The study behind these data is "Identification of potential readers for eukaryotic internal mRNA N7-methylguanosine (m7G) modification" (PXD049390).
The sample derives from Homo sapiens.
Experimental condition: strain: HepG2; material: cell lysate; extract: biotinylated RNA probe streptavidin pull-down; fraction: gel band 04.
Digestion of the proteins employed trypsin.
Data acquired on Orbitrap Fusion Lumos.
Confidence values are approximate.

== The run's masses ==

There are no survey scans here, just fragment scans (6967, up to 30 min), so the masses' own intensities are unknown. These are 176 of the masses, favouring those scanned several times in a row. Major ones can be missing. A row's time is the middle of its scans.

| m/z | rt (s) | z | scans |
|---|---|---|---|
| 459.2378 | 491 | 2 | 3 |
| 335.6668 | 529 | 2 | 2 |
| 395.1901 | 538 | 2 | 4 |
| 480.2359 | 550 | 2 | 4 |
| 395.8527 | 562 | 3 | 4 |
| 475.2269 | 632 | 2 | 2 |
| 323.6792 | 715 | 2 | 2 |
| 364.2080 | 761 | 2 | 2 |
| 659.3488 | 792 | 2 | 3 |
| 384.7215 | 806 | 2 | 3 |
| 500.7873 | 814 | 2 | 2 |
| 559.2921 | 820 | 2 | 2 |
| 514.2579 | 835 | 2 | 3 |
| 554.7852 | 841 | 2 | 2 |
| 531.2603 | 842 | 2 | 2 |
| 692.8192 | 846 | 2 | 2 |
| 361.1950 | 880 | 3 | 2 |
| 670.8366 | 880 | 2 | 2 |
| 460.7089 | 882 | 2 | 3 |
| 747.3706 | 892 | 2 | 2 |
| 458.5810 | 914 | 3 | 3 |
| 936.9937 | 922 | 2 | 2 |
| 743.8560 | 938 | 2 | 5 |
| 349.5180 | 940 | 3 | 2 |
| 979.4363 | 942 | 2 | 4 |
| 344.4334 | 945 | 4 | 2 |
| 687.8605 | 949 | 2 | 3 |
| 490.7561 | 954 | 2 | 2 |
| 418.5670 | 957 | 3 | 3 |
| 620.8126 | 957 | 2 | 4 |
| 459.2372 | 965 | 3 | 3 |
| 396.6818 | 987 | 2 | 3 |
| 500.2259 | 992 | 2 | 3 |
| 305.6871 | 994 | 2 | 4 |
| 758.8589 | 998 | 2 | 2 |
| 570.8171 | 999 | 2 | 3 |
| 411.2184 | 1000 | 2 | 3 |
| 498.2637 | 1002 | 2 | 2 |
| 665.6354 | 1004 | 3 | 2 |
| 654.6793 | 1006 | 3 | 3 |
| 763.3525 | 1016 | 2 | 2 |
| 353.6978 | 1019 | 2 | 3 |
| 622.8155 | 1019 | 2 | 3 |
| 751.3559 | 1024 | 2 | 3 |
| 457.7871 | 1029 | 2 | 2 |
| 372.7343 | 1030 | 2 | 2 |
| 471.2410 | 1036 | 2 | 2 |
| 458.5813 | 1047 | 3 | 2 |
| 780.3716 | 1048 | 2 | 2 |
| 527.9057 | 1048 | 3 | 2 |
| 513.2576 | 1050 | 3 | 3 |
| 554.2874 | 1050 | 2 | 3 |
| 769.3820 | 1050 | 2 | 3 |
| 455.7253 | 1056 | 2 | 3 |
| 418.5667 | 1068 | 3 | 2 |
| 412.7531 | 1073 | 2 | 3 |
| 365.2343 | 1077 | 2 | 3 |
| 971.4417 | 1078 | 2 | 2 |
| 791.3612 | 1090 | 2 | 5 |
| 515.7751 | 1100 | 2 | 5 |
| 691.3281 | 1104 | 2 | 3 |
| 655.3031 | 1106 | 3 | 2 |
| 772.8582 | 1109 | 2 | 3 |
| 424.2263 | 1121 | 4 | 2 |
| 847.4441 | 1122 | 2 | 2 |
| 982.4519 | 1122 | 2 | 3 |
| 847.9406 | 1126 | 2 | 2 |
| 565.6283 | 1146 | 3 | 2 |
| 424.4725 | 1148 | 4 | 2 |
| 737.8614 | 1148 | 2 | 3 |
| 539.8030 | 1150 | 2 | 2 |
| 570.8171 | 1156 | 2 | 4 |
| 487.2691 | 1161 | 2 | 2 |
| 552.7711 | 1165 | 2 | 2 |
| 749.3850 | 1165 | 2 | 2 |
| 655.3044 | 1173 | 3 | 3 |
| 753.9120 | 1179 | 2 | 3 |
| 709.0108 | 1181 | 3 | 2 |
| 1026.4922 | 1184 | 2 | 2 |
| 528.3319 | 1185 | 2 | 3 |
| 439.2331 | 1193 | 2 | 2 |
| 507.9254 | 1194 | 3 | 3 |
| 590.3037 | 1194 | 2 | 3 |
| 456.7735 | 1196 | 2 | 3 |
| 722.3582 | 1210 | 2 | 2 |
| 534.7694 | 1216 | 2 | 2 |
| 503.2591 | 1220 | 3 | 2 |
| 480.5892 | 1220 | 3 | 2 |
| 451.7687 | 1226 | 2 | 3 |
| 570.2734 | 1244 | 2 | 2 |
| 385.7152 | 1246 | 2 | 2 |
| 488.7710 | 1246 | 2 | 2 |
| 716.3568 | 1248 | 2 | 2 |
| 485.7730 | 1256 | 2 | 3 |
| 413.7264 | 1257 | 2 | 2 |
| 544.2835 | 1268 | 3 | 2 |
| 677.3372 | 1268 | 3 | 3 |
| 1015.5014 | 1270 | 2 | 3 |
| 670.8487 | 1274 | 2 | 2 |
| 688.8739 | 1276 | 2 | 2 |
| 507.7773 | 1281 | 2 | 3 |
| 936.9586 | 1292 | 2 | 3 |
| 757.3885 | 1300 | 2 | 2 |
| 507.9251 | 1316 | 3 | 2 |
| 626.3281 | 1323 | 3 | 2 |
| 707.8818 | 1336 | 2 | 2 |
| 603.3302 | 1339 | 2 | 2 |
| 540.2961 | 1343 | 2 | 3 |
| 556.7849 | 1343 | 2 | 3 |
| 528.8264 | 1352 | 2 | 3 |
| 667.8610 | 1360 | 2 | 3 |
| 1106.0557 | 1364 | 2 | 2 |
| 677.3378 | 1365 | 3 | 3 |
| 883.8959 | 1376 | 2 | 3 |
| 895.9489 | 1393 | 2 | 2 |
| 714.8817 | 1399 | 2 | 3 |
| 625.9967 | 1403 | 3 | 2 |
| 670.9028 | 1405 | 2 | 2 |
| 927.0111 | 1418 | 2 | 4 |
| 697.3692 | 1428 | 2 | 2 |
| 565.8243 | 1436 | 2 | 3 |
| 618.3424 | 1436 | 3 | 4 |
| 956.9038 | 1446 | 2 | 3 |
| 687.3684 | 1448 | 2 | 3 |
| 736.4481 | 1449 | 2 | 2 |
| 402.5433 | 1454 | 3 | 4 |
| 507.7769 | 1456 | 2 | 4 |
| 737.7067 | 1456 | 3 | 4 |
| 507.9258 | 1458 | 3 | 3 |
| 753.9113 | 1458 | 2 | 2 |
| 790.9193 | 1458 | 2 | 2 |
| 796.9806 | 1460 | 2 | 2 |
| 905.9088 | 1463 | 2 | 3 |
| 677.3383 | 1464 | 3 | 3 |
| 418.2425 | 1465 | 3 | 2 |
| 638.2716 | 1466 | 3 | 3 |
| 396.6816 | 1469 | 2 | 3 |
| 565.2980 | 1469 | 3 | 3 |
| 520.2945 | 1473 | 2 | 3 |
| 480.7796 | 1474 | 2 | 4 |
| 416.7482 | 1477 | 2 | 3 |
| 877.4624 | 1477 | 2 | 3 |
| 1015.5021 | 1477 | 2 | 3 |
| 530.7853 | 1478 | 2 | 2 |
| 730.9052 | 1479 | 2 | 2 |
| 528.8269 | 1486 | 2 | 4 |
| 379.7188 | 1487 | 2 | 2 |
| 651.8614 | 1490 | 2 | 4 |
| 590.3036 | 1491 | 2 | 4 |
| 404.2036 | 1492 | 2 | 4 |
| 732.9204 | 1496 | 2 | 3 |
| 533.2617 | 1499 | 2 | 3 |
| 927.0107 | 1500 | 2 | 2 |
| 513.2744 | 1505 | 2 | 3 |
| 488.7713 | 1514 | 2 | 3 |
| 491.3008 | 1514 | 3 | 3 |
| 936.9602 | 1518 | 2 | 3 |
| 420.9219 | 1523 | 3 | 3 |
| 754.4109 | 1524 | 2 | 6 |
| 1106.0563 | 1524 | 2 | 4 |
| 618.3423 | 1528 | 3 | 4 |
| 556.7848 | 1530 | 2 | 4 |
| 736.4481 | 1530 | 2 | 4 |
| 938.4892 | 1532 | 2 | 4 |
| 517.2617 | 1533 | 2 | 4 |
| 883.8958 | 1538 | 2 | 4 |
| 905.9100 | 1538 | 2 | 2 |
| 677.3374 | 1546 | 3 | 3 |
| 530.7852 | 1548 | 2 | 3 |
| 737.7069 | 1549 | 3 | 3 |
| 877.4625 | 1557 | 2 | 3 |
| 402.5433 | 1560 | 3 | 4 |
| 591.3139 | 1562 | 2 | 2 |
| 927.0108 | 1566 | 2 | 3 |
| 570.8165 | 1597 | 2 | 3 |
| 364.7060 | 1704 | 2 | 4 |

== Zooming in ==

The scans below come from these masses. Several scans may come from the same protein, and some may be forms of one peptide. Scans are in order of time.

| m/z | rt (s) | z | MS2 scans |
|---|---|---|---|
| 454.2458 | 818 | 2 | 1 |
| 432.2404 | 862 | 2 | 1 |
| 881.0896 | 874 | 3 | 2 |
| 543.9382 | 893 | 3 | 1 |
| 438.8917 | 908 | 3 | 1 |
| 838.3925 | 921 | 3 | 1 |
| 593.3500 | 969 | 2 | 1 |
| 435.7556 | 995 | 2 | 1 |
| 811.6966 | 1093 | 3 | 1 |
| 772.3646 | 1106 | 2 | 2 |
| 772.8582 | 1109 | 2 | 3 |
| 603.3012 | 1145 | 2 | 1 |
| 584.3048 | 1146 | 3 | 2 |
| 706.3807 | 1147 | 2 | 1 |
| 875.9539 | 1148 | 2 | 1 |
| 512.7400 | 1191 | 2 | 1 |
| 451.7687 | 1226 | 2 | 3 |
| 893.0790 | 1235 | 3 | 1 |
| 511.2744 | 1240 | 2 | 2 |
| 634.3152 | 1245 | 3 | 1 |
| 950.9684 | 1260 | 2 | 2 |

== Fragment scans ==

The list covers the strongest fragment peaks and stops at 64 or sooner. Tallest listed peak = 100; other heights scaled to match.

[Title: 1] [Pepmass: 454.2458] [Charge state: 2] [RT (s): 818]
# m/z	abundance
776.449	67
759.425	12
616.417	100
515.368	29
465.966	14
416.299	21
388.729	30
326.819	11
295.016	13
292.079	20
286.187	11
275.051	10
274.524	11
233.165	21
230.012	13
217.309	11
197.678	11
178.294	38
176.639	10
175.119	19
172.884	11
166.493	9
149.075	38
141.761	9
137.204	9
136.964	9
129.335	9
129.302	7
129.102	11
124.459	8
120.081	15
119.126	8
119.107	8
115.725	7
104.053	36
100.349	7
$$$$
Rank 1: MC(cam)TVIKR
How sure: 99%
Source protein: GTP-binding protein 4 (GTPBP4, Q9BZE4)
Peak assignments: 175.119 [y1] | 416.299 [y3] | 515.368 [y4] | 616.417 [y5] | 776.449 [y6] | 388.729 [y6^2] | 292.079 [b2] | 286.187 [y2-NH3] | 759.425 [y6-NH3] | 104.053 [immonium M]

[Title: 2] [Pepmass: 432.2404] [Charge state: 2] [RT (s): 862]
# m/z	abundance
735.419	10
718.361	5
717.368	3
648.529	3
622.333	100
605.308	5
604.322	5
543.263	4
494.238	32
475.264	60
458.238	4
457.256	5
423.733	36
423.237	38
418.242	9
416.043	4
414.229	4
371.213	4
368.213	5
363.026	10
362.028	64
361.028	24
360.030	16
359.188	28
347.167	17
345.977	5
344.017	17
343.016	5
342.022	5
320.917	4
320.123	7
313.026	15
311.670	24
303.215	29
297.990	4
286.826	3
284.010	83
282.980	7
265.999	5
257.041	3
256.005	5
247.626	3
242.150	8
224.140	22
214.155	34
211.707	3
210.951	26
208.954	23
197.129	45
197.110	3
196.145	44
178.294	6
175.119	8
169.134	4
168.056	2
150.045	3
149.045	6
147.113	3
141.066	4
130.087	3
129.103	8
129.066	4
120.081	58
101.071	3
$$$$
Rank 1: QLFGDRK
How sure: 99%
Source protein: Insulin-like growth factor 2 mRNA-binding protein 2 (IGF2BP2, Q9Y6M1) (or a close relative)
Peak assignments: 147.113 [y1] | 303.215 [y2] | 418.242 [y3] | 475.264 [y4] | 622.333 [y5] | 311.670 [y5^2] | 735.419 [y6] | 368.213 [y6^2] | 242.150 [b2] | 717.368 [b6] | 359.188 [b6^2] | 129.103 [y1-H2O] | 130.087 [y1-NH3] | 457.256 [y4-H2O] | 458.238 [y4-NH3] | 604.322 [y5-H2O] | 605.308 [y5-NH3] | 224.140 [b2-H2O] | 371.213 [b3-H2O] | 543.263 [b5-H2O] | 101.071 [a1] | 214.155 [a2] | 423.237 [precursor-H2O^2] | 423.733 [precursor-NH3^2] | 320.123 [int. FGD] | 120.081 [immonium F]

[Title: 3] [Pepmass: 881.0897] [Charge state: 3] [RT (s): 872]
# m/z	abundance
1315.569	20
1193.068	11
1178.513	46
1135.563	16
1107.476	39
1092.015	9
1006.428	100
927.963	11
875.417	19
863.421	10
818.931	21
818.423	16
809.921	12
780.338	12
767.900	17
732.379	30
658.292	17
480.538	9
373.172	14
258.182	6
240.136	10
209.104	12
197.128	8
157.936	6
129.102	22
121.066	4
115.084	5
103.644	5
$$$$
Rank 1: KEN(deam)SGAAEKPVTIHATPEGTSEAC(cam)R
How sure: 80%
Alternative assignments: anything else 20%
Source protein: Insulin-like growth factor 2 mRNA-binding protein 2 (IGF2BP2, Q9Y6M1), if the peptide is right
Peak assignments: 780.338 [y7] | 1006.428 [y9] | 1107.476 [y10] | 1178.513 [y11] | 1315.569 [y12] | 658.292 [y12^2] | 863.421 [y16^2] | 373.172 [b3] | 732.379 [b14^2] | 767.900 [b15^2] | 818.423 [b16^2] | 240.136 [b2-H2O] | 809.921 [b16-NH3^2] | 875.417 [precursor-NH3^3] | 197.128 [int. PV] | 209.104 [int. HA] | 818.931 [b16^2+i]

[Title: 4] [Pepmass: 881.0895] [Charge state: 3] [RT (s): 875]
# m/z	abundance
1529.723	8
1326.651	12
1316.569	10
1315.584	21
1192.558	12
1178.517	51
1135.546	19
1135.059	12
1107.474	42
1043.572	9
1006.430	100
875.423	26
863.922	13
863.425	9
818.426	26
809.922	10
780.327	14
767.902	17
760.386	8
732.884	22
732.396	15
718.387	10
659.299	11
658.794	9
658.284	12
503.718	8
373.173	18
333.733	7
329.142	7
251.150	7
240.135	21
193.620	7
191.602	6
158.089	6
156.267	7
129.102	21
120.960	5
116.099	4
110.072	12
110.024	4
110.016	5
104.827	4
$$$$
Rank 1: KEN(deam)SGAAEKPVTIHATPEGTSEAC(cam)R
How sure: 85%
Alternative assignments: anything else 15%
Source protein: Insulin-like growth factor 2 mRNA-binding protein 2 (IGF2BP2, Q9Y6M1)
Peak assignments: 780.327 [y7] | 1006.430 [y9] | 503.718 [y9^2] | 1107.474 [y10] | 1178.517 [y11] | 1315.584 [y12] | 658.284 [y12^2] | 1529.723 [y14] | 863.425 [y16^2] | 1135.059 [y22^2] | 1192.558 [y23^2] | 373.173 [b3] | 659.299 [b7] | 767.902 [b15^2] | 818.426 [b16^2] | 240.135 [b2-H2O] | 809.922 [b16-NH3^2] | 875.423 [precursor-NH3^3] | 251.150 [int. IH] | 110.072 [immonium H] | 863.922 [y16^2+i]

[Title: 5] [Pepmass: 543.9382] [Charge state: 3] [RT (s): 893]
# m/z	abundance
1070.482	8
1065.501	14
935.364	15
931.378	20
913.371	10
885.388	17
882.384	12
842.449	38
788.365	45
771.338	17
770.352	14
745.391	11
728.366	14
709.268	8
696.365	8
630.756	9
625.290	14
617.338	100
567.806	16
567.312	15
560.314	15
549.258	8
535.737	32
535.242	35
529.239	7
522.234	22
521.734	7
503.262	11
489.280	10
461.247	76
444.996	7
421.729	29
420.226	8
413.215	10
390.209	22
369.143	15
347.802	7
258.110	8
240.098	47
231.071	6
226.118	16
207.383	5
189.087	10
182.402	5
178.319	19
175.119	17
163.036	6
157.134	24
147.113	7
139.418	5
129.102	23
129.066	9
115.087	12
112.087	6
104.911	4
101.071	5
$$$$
Rank 1: (pyro)-QQEQKYPQGVASQR
How sure: 99%
Source protein: Insulin-like growth factor 2 mRNA-binding protein 2 (IGF2BP2, Q9Y6M1)
Peak assignments: 175.119 [y1] | 390.209 [y3] | 461.247 [y4] | 560.314 [y5] | 617.338 [y6] | 745.391 [y7] | 842.449 [y8] | 421.729 [y8^2] | 503.262 [y9^2] | 567.312 [y10^2] | 240.098 [b2] | 369.143 [b3] | 625.290 [b5] | 788.365 [b6] | 1070.482 [b9] | 728.366 [y7-NH3] | 413.215 [y8-NH3^2] | 770.352 [b6-H2O] | 771.338 [b6-NH3] | 226.118 [int. PQ] | 258.110 [int. QE] | 420.226 [int. QKY] | 101.071 [immonium Q] | 112.087 [immonium R-NH3]

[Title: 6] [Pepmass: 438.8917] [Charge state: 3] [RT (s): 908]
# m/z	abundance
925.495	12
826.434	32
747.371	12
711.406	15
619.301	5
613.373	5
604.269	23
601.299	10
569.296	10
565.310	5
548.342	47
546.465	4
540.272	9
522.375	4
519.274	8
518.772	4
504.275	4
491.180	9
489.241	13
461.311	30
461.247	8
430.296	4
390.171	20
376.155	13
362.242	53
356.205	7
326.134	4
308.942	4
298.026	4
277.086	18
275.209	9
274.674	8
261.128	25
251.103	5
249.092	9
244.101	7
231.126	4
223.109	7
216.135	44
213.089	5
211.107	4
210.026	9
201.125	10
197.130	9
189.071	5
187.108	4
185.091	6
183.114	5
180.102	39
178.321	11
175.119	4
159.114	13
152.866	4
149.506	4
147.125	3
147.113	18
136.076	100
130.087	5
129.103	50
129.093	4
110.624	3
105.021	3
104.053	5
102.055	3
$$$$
Rank 1: IM(ox)EVDYSVSKK
How sure: 99%
Source protein: Insulin-like growth factor 2 mRNA-binding protein 2 (IGF2BP2, Q9Y6M1)
Peak assignments: 147.113 [y1] | 275.209 [y2] | 362.242 [y3] | 461.311 [y4] | 548.342 [y5] | 274.674 [y5^2] | 711.406 [y6] | 356.205 [y6^2] | 826.434 [y7] | 925.495 [y8] | 601.299 [y10^2] | 261.128 [b2] | 390.171 [b3] | 489.241 [b4] | 604.269 [b5] | 129.103 [y1-H2O] | 130.087 [y1-NH3] | 518.772 [y9-H2O^2] | 569.296 [y10-CH4SO^2] | 197.130 [b2-CH4SO] | 540.272 [b5-CH4SO] | 461.247 [a4] | 159.114 [int. SV-CO] | 187.108 [int. SV] | 216.135 [int. SK] | 223.109 [int. YS-CO] | 249.092 [int. M(ox)E-CO] | 251.103 [int. YS] | 277.086 [int. M(ox)E] | 376.155 [int. M(ox)EV] | 491.180 [int. M(ox)EVD] | 102.055 [immonium E] | 104.053 [immonium M] | 136.076 [immonium Y]

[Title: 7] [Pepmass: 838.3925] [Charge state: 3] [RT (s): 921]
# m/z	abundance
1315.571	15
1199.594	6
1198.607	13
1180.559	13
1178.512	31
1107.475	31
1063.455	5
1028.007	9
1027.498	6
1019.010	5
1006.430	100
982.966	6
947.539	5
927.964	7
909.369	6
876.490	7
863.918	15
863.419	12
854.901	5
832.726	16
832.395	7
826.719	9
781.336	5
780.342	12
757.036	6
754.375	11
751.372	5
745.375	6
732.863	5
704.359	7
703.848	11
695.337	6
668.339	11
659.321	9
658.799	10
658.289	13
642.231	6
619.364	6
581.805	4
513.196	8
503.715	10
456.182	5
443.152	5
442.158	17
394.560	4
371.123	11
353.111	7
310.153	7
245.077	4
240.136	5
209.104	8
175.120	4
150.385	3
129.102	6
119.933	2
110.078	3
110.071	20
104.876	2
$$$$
Relative to scan 4, the neutral mass is about 128.09 Da lighter. Shared peaks include that scan's y7, y9, y9^2, y10, y11, y12, y12^2 and y16^2. Shifted by that mass, divided by the ion's charge: scan 4's b3 to 245.077 (b2 here), b15^2 to 703.848 (b14^2 here), b16^2 to 754.375 (b15^2 here).
Rank 1: EN(deam)SGAAEKPVTIHATPEGTSEAC(cam)R
How sure: 85%
Alternative assignments: anything else 15%
Source protein: Insulin-like growth factor 2 mRNA-binding protein 2 (IGF2BP2, Q9Y6M1)
Peak assignments: 175.120 [y1] | 780.342 [y7] | 909.369 [y8] | 1006.430 [y9] | 503.715 [y9^2] | 1107.475 [y10] | 1178.512 [y11] | 1315.571 [y12] | 658.289 [y12^2] | 863.419 [y16^2] | 1027.498 [y19^2] | 757.036 [y22^3] | 245.077 [b2] | 1198.607 [b12] | 668.339 [b13^2] | 703.848 [b14^2] | 754.375 [b15^2] | 854.901 [y16-NH3^2] | 982.966 [y18-H2O^2] | 371.123 [b4-H2O] | 442.158 [b5-H2O] | 513.196 [b6-H2O] | 642.231 [b7-H2O] | 659.321 [b13-H2O^2] | 695.337 [b14-NH3^2] | 745.375 [b15-H2O^2] | 832.395 [precursor-H2O^3] | 832.726 [precursor-NH3^3] | 209.104 [int. HA] | 310.153 [int. HAT] | 110.071 [immonium H] | 863.918 [y16^2+i] | 1028.007 [y19^2+i]

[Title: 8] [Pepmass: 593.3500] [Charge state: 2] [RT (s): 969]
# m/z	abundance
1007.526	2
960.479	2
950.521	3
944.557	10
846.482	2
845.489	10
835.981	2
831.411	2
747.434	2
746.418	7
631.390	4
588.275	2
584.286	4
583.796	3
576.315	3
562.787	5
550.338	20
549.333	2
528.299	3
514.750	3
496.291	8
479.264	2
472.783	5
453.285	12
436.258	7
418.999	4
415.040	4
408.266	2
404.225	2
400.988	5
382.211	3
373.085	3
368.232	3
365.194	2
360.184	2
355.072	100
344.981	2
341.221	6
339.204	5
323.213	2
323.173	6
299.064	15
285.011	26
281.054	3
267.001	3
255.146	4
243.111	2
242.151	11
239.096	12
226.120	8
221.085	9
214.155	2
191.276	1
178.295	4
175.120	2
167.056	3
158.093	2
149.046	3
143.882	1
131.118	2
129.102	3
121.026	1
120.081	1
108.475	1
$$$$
Rank 1: LQVVDKVTQR
How sure: 99%
Source protein: Sp110 nuclear body protein (SP110, Q9HB58)
Peak assignments: 175.120 [y1] | 404.225 [y3] | 631.390 [y5] | 746.418 [y6] | 845.489 [y7] | 944.557 [y8] | 472.783 [y8^2] | 242.151 [b2] | 341.221 [b3] | 158.093 [y1-NH3] | 528.299 [y9-NH3^2] | 323.213 [b3-H2O] | 214.155 [a2]

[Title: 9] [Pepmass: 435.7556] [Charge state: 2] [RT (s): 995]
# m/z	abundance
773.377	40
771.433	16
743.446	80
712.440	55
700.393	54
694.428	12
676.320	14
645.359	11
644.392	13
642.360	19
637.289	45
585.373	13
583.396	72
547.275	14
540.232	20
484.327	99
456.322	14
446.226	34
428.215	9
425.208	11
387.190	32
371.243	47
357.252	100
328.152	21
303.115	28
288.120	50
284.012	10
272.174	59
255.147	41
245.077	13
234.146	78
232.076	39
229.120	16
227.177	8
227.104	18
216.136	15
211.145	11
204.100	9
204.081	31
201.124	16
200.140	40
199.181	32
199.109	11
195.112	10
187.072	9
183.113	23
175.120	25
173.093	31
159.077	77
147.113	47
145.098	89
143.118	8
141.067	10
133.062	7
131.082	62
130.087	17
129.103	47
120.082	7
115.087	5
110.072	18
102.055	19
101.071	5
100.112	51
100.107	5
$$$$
Rank 1: SAEVIVPR
How sure: 99%
Source protein: Insulin-like growth factor 2 mRNA-binding protein 2 (IGF2BP2, Q9Y6M1)
Peak assignments: 175.120 [y1] | 272.174 [y2] | 371.243 [y3] | 484.327 [y4] | 583.396 [y5] | 712.440 [y6] | 159.077 [b2] | 288.120 [b3] | 387.190 [b4] | 255.147 [y2-NH3] | 694.428 [y6-H2O] | 141.067 [b2-H2O] | 131.082 [a2] | 102.055 [immonium E]

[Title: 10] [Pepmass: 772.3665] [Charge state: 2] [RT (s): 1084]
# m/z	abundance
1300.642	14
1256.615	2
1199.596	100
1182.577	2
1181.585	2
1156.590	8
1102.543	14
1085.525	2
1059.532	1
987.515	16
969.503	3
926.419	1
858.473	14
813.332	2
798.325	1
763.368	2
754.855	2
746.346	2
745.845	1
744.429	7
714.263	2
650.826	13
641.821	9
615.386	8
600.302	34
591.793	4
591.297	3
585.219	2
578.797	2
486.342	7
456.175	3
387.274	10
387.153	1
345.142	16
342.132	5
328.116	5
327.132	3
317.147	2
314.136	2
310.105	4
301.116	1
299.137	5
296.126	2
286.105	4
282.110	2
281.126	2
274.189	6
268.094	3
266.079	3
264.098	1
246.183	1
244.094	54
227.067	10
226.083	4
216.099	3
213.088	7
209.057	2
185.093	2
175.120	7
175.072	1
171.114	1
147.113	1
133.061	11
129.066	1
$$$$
Rank 1: DQTPDENEEVIVR
How sure: 99%
Source protein: Insulin-like growth factor 2 mRNA-binding protein 2 (IGF2BP2, Q9Y6M1)
Peak assignments: 175.120 [y1] | 274.189 [y2] | 387.274 [y3] | 486.342 [y4] | 615.386 [y5] | 744.429 [y6] | 858.473 [y7] | 987.515 [y8] | 1102.543 [y9] | 1199.596 [y10] | 600.302 [y10^2] | 1300.642 [y11] | 650.826 [y11^2] | 244.094 [b2] | 345.142 [b3] | 969.503 [y8-H2O] | 1085.525 [y9-NH3] | 1181.585 [y10-H2O] | 1182.577 [y10-NH3] | 591.297 [y10-H2O^2] | 591.793 [y10-NH3^2] | 641.821 [y11-H2O^2] | 226.083 [b2-H2O] | 227.067 [b2-NH3] | 327.132 [b3-H2O] | 328.116 [b3-NH3] | 216.099 [a2] | 317.147 [a3] | 763.368 [precursor-H2O^2] | 185.093 [int. PD-CO] | 213.088 [int. PD] | 296.126 [int. TPD-H2O] | 314.136 [int. TPD] | 342.132 [int. PDE] | 456.175 [int. PDEN] | 585.219 [int. PDENE] | 714.263 [int. PDENEE]

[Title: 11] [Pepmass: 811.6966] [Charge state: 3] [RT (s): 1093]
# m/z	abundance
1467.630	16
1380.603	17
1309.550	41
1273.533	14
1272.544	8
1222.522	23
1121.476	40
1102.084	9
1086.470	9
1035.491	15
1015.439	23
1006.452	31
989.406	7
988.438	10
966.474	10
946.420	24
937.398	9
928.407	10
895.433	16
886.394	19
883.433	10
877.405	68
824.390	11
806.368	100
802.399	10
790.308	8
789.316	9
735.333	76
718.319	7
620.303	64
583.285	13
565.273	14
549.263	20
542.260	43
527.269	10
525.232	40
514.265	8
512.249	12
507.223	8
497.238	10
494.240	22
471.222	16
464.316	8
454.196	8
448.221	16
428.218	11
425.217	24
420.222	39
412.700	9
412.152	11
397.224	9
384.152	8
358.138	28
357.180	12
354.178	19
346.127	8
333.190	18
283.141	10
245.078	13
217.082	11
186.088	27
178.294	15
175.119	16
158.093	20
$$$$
Rank 1: NAGDLAPAGGAASASTDEAADAESGTR
How sure: 99%
Source protein: CDKN2A-interacting protein (CDKN2AIP, Q9NXV6)
Peak assignments: 175.119 [y1] | 333.190 [y3] | 420.222 [y4] | 549.263 [y5] | 620.303 [y6] | 735.333 [y7] | 806.368 [y8] | 877.405 [y9] | 1006.452 [y10] | 1121.476 [y11] | 1222.522 [y12] | 1309.550 [y13] | 1380.603 [y14] | 1467.630 [y15] | 946.420 [y21^2] | 186.088 [b2] | 358.138 [b4] | 471.222 [b5] | 542.260 [b6] | 824.390 [b10] | 895.433 [b11] | 966.474 [b12] | 988.438 [y10-H2O] | 454.196 [b5-NH3] | 525.232 [b6-NH3] | 1035.491 [b13-H2O] | 158.093 [a2] | 514.265 [a6] | 217.082 [int. TD] | 245.078 [int. DE] | 283.141 [int. PAGG] | 346.127 [int. TDE] | 354.178 [int. PAGGA] | 357.180 [int. AGDL] | 425.217 [int. PAGGAA]

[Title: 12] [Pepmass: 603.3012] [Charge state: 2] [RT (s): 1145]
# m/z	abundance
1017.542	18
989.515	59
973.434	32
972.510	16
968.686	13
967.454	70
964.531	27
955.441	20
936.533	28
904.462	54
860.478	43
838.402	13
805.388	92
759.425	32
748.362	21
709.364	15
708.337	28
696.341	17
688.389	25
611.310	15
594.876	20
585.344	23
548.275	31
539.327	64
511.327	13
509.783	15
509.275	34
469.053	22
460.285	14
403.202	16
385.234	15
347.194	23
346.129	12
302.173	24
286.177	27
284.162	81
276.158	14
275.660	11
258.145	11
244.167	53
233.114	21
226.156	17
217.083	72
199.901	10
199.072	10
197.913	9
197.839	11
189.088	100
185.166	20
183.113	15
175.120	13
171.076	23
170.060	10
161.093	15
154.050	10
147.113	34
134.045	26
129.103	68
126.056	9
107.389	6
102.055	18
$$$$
Rank 1: SEETADLLAEK
How sure: 99%
Source protein: Merlin (NF2, P35240)
Peak assignments: 147.113 [y1] | 276.158 [y2] | 347.194 [y3] | 460.285 [y4] | 688.389 [y6] | 759.425 [y7] | 860.478 [y8] | 989.515 [y9] | 217.083 [b2] | 346.129 [b3] | 129.103 [y1-H2O] | 258.145 [y2-H2O] | 199.072 [b2-H2O] | 189.088 [a2] | 102.055 [immonium E]
Apparently also in the isolation window: STLVGHDTFTK (2+), giving 302.173 [b3] | 611.310 [y5] | 748.362 [y6] | 805.388 [y7] | 904.462 [y8] | 1017.542 [y9]

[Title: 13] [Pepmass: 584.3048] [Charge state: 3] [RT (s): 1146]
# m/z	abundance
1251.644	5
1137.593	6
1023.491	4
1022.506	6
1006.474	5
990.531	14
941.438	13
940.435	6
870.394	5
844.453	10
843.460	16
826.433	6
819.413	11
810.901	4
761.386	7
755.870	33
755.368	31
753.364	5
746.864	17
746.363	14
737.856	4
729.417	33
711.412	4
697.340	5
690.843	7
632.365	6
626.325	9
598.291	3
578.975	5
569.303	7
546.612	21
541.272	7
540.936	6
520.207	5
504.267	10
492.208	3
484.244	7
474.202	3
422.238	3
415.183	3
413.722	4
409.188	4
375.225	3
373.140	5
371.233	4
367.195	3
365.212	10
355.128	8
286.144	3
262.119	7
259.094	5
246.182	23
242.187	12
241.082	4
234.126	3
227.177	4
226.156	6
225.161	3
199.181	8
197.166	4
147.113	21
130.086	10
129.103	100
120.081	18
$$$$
Rank 1: LKEENFFNPKEEVK
How sure: 99%
Source protein: Insulin-like growth factor 2 mRNA-binding protein 2 (IGF2BP2, Q9Y6M1)
Peak assignments: 147.113 [y1] | 246.182 [y2] | 375.225 [y3] | 504.267 [y4] | 632.365 [y5] | 729.417 [y6] | 365.212 [y6^2] | 843.460 [y7] | 422.238 [y7^2] | 990.531 [y8] | 1137.593 [y9] | 569.303 [y9^2] | 1251.644 [y10] | 626.325 [y10^2] | 690.843 [y11^2] | 755.368 [y12^2] | 819.413 [y13^2] | 546.612 [y13^3] | 242.187 [b2] | 371.233 [b3] | 761.386 [b6] | 1022.506 [b8] | 753.364 [b12^2] | 129.103 [y1-H2O] | 130.086 [y1-NH3] | 711.412 [y6-H2O] | 826.433 [y7-NH3] | 413.722 [y7-NH3^2] | 746.363 [y12-H2O^2] | 810.901 [y13-NH3^2] | 225.161 [b2-NH3] | 226.156 [int. PK] | 234.126 [int. NF-CO] | 241.082 [int. EE-H2O] | 259.094 [int. EE] | 262.119 [int. NF] | 409.188 [int. NFF] | 484.244 [int. PKEE] | 520.207 [int. EENF] | 120.081 [immonium F] | 746.864 [y12-H2O^2+i] | 755.870 [y12^2+i]

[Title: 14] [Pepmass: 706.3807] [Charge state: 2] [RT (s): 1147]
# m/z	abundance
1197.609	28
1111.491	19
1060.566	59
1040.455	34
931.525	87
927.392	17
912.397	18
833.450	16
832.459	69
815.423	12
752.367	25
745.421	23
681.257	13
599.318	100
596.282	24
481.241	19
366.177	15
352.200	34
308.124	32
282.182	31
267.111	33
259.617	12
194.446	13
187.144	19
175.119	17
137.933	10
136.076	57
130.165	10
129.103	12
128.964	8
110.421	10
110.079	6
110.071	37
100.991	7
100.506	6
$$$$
Rank 1: not identified
Part of the spectrum fits: VSLAGAC(cam)GVGGYGSR (2+), giving 175.119 [y1] | 596.282 [y6] | 752.367 [y8] | 912.397 [y9] | 1040.455 [y11] | 1111.491 [y12]

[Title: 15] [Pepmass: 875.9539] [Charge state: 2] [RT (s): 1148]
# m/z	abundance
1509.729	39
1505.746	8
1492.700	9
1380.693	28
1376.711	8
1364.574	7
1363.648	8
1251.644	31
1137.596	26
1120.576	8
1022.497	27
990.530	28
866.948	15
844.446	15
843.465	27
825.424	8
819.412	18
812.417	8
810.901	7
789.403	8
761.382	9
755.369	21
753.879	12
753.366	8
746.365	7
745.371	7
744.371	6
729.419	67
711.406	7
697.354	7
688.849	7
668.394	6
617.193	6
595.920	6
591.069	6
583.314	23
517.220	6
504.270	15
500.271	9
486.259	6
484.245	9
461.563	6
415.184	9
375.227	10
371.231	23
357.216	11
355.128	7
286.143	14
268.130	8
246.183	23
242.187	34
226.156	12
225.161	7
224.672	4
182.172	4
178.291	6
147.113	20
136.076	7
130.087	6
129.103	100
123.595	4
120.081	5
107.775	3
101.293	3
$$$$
The same neutral mass as scan 13, in a different charge state and at about the same time. Shared peaks include that scan's y4, y6, y7, y8, y9, y10, y12^2 and y13^2.
Rank 1: LKEENFFNPKEEVK
How sure: 99%
Source protein: Insulin-like growth factor 2 mRNA-binding protein 2 (IGF2BP2, Q9Y6M1)
Peak assignments: 147.113 [y1] | 246.183 [y2] | 375.227 [y3] | 504.270 [y4] | 729.419 [y6] | 843.465 [y7] | 990.530 [y8] | 1137.596 [y9] | 1251.644 [y10] | 1380.693 [y11] | 1509.729 [y12] | 755.369 [y12^2] | 819.412 [y13^2] | 242.187 [b2] | 371.231 [b3] | 500.271 [b4] | 761.382 [b6] | 1022.497 [b8] | 688.849 [b11^2] | 1505.746 [b12] | 753.366 [b12^2] | 129.103 [y1-H2O] | 130.087 [y1-NH3] | 357.216 [y3-H2O] | 486.259 [y4-H2O] | 711.406 [y6-H2O] | 1120.576 [y9-NH3] | 1363.648 [y11-NH3] | 1492.700 [y12-NH3] | 746.365 [y12-H2O^2] | 810.901 [y13-NH3^2] | 225.161 [b2-NH3] | 866.948 [precursor-H2O^2] | 226.156 [int. PK] | 484.245 [int. PKEE] | 583.314 [int. PKEEV] | 120.081 [immonium F]

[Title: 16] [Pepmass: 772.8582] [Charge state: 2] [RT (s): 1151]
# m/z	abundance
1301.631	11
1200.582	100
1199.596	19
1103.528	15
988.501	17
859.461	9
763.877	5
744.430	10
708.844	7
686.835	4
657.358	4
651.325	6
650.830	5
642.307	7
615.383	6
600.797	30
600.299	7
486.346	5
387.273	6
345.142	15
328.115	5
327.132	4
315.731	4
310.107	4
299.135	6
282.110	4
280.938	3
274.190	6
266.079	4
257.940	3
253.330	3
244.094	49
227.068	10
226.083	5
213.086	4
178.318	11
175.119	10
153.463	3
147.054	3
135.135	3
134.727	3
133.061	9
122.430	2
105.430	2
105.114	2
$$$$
Compared with scan 10, this peptide measures about 0.98 Da heavier. The peaks in common include scan 10's b2, b3, y1, y2, y3, y4, y5 and y6. Shifted by that mass, divided by the ion's charge: that scan's y7 to 859.461, y8 to 988.501, y9 to 1103.528, y10 to 1200.582, y10^2 to 600.797.
Rank 1: DQTPDEN(deam)EEVIVR
How sure: 99%
Source protein: Insulin-like growth factor 2 mRNA-binding protein 2 (IGF2BP2, Q9Y6M1)
Peak assignments: 175.119 [y1] | 274.190 [y2] | 387.273 [y3] | 486.346 [y4] | 615.383 [y5] | 744.430 [y6] | 859.461 [y7] | 988.501 [y8] | 1103.528 [y9] | 1200.582 [y10] | 600.797 [y10^2] | 1301.631 [y11] | 651.325 [y11^2] | 244.094 [b2] | 345.142 [b3] | 642.307 [y11-H2O^2] | 226.083 [b2-H2O] | 227.068 [b2-NH3] | 327.132 [b3-H2O] | 328.115 [b3-NH3] | 213.086 [int. PD]

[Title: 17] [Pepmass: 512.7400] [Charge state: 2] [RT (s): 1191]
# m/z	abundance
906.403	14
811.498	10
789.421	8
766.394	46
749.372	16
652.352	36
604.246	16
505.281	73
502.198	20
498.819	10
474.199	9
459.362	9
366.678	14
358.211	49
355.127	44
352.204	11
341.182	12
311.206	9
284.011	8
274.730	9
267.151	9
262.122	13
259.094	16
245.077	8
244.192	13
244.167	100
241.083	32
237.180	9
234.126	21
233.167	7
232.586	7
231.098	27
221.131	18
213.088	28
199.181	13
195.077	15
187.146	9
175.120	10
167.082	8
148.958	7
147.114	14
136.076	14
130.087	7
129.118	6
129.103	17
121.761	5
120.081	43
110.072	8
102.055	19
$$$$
Rank 1: EENFFNPK
How sure: 99%
Source protein: Insulin-like growth factor 2 mRNA-binding protein 2 (IGF2BP2, Q9Y6M1)
Peak assignments: 147.114 [y1] | 244.167 [y2] | 358.211 [y3] | 505.281 [y4] | 652.352 [y5] | 766.394 [y6] | 259.094 [b2] | 129.103 [y1-H2O] | 130.087 [y1-NH3] | 341.182 [y3-NH3] | 749.372 [y6-NH3] | 241.083 [b2-H2O] | 355.127 [b3-H2O] | 502.198 [b4-H2O] | 102.055 [a1] | 231.098 [a2] | 234.126 [int. NF-CO] | 262.122 [int. NF] | 120.081 [immonium F]

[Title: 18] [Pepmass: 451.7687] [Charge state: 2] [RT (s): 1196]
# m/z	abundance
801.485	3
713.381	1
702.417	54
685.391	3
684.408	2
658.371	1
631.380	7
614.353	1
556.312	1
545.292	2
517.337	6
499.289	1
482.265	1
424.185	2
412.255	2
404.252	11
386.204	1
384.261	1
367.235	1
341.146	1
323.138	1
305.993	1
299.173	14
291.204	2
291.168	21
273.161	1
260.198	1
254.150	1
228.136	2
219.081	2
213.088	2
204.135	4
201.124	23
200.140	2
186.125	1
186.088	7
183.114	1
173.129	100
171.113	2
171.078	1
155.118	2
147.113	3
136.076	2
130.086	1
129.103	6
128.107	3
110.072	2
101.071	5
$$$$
Rank 1: TVANLLSGK
How sure: 99%
Source protein: Treacle protein (TCOF1, Q13428)
Peak assignments: 147.113 [y1] | 204.135 [y2] | 291.168 [y3] | 404.252 [y4] | 517.337 [y5] | 631.380 [y6] | 702.417 [y7] | 801.485 [y8] | 201.124 [b2] | 386.204 [b4] | 499.289 [b5] | 129.103 [y1-H2O] | 130.086 [y1-NH3] | 186.125 [y2-H2O] | 614.353 [y6-NH3] | 684.408 [y7-H2O] | 685.391 [y7-NH3] | 183.114 [b2-H2O] | 254.150 [b3-H2O] | 482.265 [b5-NH3] | 173.129 [a2] | 171.113 [int. VA] | 186.088 [int. AN] | 200.140 [int. NL-CO] | 228.136 [int. NL] | 299.173 [int. ANL] | 412.255 [int. ANLL]

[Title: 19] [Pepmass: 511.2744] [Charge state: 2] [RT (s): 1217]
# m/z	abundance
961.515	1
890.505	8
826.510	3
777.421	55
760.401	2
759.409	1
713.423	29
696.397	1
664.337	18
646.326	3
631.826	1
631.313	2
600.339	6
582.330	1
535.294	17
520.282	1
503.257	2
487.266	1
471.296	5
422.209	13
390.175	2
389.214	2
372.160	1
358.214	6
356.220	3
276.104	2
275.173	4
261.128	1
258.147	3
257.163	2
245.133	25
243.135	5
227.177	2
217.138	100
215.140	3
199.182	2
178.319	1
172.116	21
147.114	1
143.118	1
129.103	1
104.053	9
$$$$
Rank 1: MILEIM(ox)QK
How sure: 99%
Source protein: Insulin-like growth factor 2 mRNA-binding protein 2 (IGF2BP2, Q9Y6M1)
Peak assignments: 147.114 [y1] | 275.173 [y2] | 422.209 [y3] | 535.294 [y4] | 664.337 [y5] | 777.421 [y6] | 389.214 [y6^2] | 890.505 [y7] | 245.133 [b2] | 358.214 [b3] | 487.266 [b4] | 129.103 [y1-H2O] | 257.163 [y2-H2O] | 258.147 [y2-NH3] | 471.296 [y4-CH4SO] | 600.339 [y5-CH4SO] | 646.326 [y5-H2O] | 713.423 [y6-CH4SO] | 759.409 [y6-H2O] | 760.401 [y6-NH3] | 826.510 [y7-CH4SO] | 582.330 [b5-H2O] | 217.138 [a2] | 199.182 [int. IL-CO] | 215.140 [int. LE-CO] | 227.177 [int. IL] | 243.135 [int. LE] | 261.128 [int. IM(ox)] | 276.104 [int. M(ox)Q] | 356.220 [int. ILE] | 503.257 [int. LEIM(ox)] | 104.053 [immonium M]

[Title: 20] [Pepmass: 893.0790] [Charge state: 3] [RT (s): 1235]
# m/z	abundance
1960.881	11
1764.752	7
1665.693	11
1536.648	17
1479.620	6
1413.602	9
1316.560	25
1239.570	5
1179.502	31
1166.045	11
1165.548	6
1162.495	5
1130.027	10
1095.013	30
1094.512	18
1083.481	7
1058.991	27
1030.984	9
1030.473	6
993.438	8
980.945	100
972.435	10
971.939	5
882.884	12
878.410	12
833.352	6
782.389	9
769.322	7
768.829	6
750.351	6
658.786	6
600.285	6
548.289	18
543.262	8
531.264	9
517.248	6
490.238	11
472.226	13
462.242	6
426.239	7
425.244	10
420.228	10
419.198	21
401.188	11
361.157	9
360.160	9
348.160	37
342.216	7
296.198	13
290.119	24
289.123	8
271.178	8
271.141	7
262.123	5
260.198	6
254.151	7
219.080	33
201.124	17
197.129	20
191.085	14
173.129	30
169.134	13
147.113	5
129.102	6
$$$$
Rank 1: SIM(ox)AAAGVPVVEGYHGEDQSDQC(cam)LK
How sure: 99%
Source protein: Methylcrotonoyl-CoA carboxylase subunit alpha, mitochondrial (MCCC1, Q96RQ3)
Peak assignments: 147.113 [y1] | 260.198 [y2] | 420.228 [y3] | 548.289 [y4] | 750.351 [y6] | 878.410 [y7] | 993.438 [y8] | 1179.502 [y10] | 1316.560 [y11] | 658.786 [y11^2] | 1479.620 [y12] | 1536.648 [y13] | 768.829 [y13^2] | 1665.693 [y14] | 833.352 [y14^2] | 1764.752 [y15] | 882.884 [y15^2] | 1960.881 [y17] | 980.945 [y17^2] | 1030.473 [y18^2] | 1058.991 [y19^2] | 1094.512 [y20^2] | 1130.027 [y21^2] | 1165.548 [y22^2] | 201.124 [b2] | 348.160 [b3] | 419.198 [b4] | 490.238 [b5] | 129.102 [y1-H2O] | 531.264 [y4-NH3] | 971.939 [y17-H2O^2] | 972.435 [y17-NH3^2] | 401.188 [b4-H2O] | 426.239 [b5-CH4SO] | 472.226 [b5-H2O] | 543.262 [b6-H2O] | 600.285 [b7-H2O] | 173.129 [a2] | 462.242 [a5] | 169.134 [int. VP-CO] | 191.085 [int. M(ox)A-CO] | 197.129 [int. VP] | 219.080 [int. M(ox)A] | 254.151 [int. GVP] | 271.141 [int. AAAG] | 290.119 [int. M(ox)AA] | 296.198 [int. VPV] | 361.157 [int. M(ox)AAA] | 425.244 [int. PVVE] | 1030.984 [y18^2+i] | 1095.013 [y20^2+i] | 1166.045 [y22^2+i]

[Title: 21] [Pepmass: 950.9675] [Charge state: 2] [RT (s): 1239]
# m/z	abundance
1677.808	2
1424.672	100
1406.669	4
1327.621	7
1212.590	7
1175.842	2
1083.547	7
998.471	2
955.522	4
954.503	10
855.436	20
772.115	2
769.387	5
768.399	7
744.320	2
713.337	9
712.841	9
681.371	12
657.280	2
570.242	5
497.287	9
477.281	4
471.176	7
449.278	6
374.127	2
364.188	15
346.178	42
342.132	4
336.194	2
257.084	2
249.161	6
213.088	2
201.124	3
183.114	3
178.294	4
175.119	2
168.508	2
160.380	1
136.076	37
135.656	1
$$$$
Rank 1: ISYIPDEEVSSPSPPQR
How sure: 99%
Source protein: Insulin-like growth factor 2 mRNA-binding protein 2 (IGF2BP2, Q9Y6M1)
Peak assignments: 175.119 [y1] | 497.287 [y4] | 681.371 [y6] | 768.399 [y7] | 855.436 [y8] | 954.503 [y9] | 1083.547 [y10] | 1212.590 [y11] | 1327.621 [y12] | 1424.672 [y13] | 712.841 [y13^2] | 769.387 [y14^2] | 201.124 [b2] | 364.188 [b3] | 1406.669 [y13-H2O] | 183.114 [b2-H2O] | 346.178 [b3-H2O] | 336.194 [a3] | 213.088 [int. PD] | 342.132 [int. PDE] | 471.176 [int. PDEE] | 570.242 [int. PDEEV] | 657.280 [int. PDEEVS] | 136.076 [immonium Y] | 713.337 [y13^2+i]

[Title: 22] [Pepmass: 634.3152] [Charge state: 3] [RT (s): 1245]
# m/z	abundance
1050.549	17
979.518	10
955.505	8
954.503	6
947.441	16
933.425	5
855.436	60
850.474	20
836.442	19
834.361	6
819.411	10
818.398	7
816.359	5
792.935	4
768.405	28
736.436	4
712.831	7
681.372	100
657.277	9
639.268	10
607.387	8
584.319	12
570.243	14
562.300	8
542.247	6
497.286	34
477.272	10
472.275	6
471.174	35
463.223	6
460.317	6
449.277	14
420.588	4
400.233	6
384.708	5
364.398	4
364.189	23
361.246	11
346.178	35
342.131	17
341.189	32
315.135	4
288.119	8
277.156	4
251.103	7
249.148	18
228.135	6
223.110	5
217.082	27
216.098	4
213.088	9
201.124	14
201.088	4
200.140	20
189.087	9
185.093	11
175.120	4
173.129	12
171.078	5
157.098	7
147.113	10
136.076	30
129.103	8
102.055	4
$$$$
The same neutral mass as scan 21, at another charge and at about the same time. The peaks in common include that scan's b2, b3, y1, y4, y6, y7, y8 and y9.
Rank 1: ISYIPDEEVSSPSPPQR
How sure: 99%
Source protein: Insulin-like growth factor 2 mRNA-binding protein 2 (IGF2BP2, Q9Y6M1)
Peak assignments: 175.120 [y1] | 400.233 [y3] | 497.286 [y4] | 249.148 [y4^2] | 584.319 [y5] | 681.372 [y6] | 341.189 [y6^2] | 768.405 [y7] | 384.708 [y7^2] | 855.436 [y8] | 954.503 [y9] | 201.124 [b2] | 364.189 [b3] | 477.272 [b4] | 818.398 [b7] | 947.441 [b8] | 346.178 [b3-H2O] | 173.129 [a2] | 449.277 [a4] | 157.098 [int. SP-CO] | 185.093 [int. SP] | 213.088 [int. PD] | 223.110 [int. SY-CO] | 251.103 [int. SY] | 277.156 [int. YI] | 342.131 [int. PDE] | 471.174 [int. PDEE] | 570.243 [int. PDEEV] | 657.277 [int. PDEEVS] | 102.055 [immonium E] | 136.076 [immonium Y]
Apparently also in the isolation window: TNAENEFVTIK (2+), giving 147.113 [y1] | 216.098 [b2] | 361.246 [y3] | 460.317 [y4] | 607.387 [y5] | 850.474 [y7] | 979.518 [y8] | 1050.549 [y9]

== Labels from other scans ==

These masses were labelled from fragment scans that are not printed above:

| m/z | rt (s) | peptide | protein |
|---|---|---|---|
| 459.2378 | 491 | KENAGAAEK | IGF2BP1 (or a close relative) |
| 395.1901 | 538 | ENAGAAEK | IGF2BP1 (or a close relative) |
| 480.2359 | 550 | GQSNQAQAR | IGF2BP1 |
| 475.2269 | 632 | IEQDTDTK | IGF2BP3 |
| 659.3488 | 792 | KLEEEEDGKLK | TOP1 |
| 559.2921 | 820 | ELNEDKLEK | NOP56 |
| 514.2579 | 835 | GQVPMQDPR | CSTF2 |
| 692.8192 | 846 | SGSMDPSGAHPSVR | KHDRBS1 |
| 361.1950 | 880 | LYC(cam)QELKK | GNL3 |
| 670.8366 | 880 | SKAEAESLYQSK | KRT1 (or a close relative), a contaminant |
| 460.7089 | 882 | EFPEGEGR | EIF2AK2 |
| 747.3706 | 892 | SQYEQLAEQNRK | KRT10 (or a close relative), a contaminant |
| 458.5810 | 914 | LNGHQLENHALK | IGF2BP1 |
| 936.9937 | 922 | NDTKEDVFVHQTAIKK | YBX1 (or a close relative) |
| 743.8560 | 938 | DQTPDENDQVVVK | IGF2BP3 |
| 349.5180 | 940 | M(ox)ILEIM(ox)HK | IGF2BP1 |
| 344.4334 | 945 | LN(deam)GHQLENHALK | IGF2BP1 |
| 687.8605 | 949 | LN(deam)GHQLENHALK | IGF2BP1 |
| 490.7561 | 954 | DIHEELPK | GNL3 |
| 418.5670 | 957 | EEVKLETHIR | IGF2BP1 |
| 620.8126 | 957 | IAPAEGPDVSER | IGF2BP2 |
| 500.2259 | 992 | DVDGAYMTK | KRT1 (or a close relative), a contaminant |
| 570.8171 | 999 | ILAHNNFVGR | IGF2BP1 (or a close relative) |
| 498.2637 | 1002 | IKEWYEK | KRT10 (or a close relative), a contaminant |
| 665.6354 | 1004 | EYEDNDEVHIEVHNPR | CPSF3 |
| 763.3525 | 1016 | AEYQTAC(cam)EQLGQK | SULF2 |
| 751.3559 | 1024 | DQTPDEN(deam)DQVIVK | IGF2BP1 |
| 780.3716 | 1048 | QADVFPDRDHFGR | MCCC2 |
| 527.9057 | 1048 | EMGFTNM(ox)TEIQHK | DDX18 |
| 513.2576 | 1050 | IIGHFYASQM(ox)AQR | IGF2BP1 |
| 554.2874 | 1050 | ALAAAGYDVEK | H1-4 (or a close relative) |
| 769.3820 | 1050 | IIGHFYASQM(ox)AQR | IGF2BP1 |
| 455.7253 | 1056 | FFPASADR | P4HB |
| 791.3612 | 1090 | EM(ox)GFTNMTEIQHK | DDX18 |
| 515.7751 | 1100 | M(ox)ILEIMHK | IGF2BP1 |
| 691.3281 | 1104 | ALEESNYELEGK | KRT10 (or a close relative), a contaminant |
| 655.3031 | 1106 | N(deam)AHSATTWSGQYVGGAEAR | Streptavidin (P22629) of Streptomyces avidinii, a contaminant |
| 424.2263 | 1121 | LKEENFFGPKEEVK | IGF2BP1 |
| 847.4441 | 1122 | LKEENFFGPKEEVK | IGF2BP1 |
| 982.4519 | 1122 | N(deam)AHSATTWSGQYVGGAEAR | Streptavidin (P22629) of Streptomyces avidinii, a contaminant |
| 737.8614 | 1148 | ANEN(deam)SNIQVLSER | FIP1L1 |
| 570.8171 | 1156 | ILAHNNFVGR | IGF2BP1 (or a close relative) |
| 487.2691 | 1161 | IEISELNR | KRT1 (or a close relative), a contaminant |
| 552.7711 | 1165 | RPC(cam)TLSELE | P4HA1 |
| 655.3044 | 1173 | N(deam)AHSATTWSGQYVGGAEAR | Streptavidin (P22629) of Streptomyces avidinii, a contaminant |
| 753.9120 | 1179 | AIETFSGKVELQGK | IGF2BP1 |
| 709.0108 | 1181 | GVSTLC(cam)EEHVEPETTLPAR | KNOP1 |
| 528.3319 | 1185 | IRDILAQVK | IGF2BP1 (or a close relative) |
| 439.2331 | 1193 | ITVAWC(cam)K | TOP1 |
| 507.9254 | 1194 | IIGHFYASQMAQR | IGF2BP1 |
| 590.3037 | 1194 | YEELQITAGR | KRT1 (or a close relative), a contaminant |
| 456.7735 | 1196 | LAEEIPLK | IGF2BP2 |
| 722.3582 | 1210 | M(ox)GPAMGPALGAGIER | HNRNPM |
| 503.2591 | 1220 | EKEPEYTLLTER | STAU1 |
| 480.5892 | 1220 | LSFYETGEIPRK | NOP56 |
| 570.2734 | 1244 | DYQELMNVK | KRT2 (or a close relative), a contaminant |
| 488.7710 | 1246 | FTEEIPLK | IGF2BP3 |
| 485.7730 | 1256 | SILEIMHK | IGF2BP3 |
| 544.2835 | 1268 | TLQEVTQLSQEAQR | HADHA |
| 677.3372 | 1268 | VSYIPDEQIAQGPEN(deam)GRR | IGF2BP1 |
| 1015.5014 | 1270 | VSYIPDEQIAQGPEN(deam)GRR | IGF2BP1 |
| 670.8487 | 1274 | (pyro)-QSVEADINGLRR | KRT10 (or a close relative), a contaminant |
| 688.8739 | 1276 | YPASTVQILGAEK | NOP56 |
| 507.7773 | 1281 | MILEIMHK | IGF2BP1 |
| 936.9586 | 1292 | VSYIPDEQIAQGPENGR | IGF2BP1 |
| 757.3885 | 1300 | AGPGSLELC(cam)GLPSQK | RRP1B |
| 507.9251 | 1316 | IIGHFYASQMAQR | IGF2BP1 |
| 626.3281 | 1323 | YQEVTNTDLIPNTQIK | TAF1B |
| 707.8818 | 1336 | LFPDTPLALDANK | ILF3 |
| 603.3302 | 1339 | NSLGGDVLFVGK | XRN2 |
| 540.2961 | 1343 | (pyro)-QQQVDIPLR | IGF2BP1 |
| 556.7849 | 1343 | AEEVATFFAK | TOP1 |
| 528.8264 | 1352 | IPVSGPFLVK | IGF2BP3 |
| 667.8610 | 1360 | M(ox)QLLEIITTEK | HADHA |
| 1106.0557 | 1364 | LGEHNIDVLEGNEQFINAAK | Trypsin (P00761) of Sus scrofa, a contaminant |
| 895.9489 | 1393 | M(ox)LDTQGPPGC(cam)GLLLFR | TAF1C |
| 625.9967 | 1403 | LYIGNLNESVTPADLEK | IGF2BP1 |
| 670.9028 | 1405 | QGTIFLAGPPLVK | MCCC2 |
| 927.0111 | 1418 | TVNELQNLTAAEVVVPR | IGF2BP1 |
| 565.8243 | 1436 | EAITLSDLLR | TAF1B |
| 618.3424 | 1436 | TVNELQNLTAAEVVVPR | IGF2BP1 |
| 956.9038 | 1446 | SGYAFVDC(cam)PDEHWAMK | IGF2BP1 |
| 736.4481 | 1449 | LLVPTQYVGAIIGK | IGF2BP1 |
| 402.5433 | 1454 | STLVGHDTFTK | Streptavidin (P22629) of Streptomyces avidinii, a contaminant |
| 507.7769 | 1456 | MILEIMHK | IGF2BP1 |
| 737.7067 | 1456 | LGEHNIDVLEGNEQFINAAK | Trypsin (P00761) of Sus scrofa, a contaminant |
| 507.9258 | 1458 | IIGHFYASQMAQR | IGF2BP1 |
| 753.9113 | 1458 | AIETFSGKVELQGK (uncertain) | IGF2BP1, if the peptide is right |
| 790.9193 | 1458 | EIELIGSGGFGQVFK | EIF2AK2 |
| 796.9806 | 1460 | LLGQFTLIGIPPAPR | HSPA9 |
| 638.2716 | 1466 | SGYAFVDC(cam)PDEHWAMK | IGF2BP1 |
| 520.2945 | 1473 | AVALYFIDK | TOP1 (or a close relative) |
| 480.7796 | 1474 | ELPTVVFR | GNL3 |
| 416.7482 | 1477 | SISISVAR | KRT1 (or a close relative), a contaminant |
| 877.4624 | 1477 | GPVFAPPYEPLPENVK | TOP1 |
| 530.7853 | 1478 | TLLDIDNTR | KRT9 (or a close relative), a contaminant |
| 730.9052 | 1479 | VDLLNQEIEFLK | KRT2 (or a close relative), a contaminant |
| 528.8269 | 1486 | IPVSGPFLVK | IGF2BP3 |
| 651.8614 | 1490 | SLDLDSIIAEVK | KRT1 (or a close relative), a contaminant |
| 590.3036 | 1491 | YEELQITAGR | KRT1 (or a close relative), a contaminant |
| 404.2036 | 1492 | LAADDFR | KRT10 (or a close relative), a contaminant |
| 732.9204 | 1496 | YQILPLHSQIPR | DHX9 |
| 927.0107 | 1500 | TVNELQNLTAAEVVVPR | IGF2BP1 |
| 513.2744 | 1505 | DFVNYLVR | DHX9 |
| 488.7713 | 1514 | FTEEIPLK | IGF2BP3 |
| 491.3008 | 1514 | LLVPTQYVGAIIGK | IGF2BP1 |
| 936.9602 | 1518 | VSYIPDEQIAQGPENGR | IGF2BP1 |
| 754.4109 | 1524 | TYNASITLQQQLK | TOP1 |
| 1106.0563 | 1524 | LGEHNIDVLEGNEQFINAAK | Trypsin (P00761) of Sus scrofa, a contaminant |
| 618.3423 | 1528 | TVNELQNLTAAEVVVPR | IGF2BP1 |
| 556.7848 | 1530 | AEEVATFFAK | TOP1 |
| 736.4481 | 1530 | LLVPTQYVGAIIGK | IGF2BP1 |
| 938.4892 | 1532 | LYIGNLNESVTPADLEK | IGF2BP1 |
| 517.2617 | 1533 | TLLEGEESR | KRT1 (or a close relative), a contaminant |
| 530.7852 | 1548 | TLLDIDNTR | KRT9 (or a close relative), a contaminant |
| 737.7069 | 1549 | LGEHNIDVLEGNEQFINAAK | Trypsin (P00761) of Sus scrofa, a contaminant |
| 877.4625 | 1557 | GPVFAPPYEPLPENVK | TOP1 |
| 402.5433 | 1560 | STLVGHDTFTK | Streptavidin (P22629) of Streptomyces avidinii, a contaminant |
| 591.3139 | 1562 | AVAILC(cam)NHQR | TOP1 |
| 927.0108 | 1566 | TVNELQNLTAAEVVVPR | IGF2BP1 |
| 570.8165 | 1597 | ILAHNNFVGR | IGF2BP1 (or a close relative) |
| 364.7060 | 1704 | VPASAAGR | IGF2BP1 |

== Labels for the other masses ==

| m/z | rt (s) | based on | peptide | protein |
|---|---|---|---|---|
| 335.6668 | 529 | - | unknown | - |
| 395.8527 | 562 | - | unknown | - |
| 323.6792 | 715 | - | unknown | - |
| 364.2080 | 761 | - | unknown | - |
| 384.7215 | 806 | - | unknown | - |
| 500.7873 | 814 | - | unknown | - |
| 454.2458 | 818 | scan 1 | MC(cam)TVIKR | GTPBP4 |
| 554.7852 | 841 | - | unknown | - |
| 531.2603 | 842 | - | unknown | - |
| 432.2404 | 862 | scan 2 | QLFGDRK | IGF2BP2 (or a close relative) |
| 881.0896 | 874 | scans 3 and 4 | KEN(deam)SGAAEKPVTIHATPEGTSEAC(cam)R | IGF2BP2 |
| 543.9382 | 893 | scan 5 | (pyro)-QQEQKYPQGVASQR | IGF2BP2 |
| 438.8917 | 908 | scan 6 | IM(ox)EVDYSVSKK | IGF2BP2 |
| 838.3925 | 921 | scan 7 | EN(deam)SGAAEKPVTIHATPEGTSEAC(cam)R | IGF2BP2 |
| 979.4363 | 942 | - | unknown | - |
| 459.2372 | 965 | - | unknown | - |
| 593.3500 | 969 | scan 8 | LQVVDKVTQR | SP110 |
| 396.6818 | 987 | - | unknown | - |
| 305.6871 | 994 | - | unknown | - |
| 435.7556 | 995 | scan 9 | SAEVIVPR | IGF2BP2 |
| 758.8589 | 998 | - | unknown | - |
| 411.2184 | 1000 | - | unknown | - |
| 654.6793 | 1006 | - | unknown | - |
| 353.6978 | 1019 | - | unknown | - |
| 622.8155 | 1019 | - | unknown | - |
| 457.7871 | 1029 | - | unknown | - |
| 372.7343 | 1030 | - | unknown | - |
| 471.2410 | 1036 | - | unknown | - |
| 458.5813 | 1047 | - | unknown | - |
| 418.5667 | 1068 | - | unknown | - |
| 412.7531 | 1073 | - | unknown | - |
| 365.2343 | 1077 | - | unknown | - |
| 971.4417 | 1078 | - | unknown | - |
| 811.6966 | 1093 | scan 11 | NAGDLAPAGGAASASTDEAADAESGTR | CDKN2AIP |
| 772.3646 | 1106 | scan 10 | DQTPDENEEVIVR | IGF2BP2 |
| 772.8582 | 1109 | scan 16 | DQTPDEN(deam)EEVIVR | IGF2BP2 |
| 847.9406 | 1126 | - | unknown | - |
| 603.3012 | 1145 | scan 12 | SEETADLLAEK | NF2 |
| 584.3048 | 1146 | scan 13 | LKEENFFNPKEEVK | IGF2BP2 |
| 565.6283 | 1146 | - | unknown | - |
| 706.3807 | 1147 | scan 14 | unknown | - |
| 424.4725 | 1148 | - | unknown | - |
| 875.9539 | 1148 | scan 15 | LKEENFFNPKEEVK | IGF2BP2 |
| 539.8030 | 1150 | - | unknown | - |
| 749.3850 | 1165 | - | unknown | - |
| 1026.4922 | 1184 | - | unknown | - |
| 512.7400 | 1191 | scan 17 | EENFFNPK | IGF2BP2 |
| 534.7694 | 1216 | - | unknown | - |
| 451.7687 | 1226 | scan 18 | TVANLLSGK | TCOF1 |
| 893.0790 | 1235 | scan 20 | SIM(ox)AAAGVPVVEGYHGEDQSDQC(cam)LK | MCCC1 |
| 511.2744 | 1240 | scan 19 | MILEIM(ox)QK | IGF2BP2 |
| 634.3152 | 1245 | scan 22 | ISYIPDEEVSSPSPPQR | IGF2BP2 |
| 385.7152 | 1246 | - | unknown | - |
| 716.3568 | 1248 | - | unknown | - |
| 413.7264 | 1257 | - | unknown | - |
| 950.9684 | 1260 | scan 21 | ISYIPDEEVSSPSPPQR | IGF2BP2 |
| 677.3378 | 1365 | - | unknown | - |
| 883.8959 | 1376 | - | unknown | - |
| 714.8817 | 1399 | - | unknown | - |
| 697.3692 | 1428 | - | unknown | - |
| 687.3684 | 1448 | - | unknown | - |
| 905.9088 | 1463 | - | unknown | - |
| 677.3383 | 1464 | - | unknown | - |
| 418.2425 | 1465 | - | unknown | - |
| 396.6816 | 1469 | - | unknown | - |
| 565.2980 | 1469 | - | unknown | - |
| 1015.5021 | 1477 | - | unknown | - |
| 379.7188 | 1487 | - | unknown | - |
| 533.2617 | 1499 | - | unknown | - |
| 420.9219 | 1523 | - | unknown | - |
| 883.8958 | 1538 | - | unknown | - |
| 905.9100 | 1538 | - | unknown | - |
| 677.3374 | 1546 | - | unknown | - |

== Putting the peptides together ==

- Scans 2, 4, 5, 6, 7, 9, 10, 13, 15, 16, 17, 19, 21 and 22: 11 peptides of Insulin-like growth factor 2 mRNA-binding protein 2 (IGF2BP2, Q9Y6M1). These scans cover residues 21-27, 68-78, 152-168, 232-264, 496-509, 540-560 and 584-597 of its 599 residues. 1 of the peptides could also come from a close relative. Scan 3 may belong here too.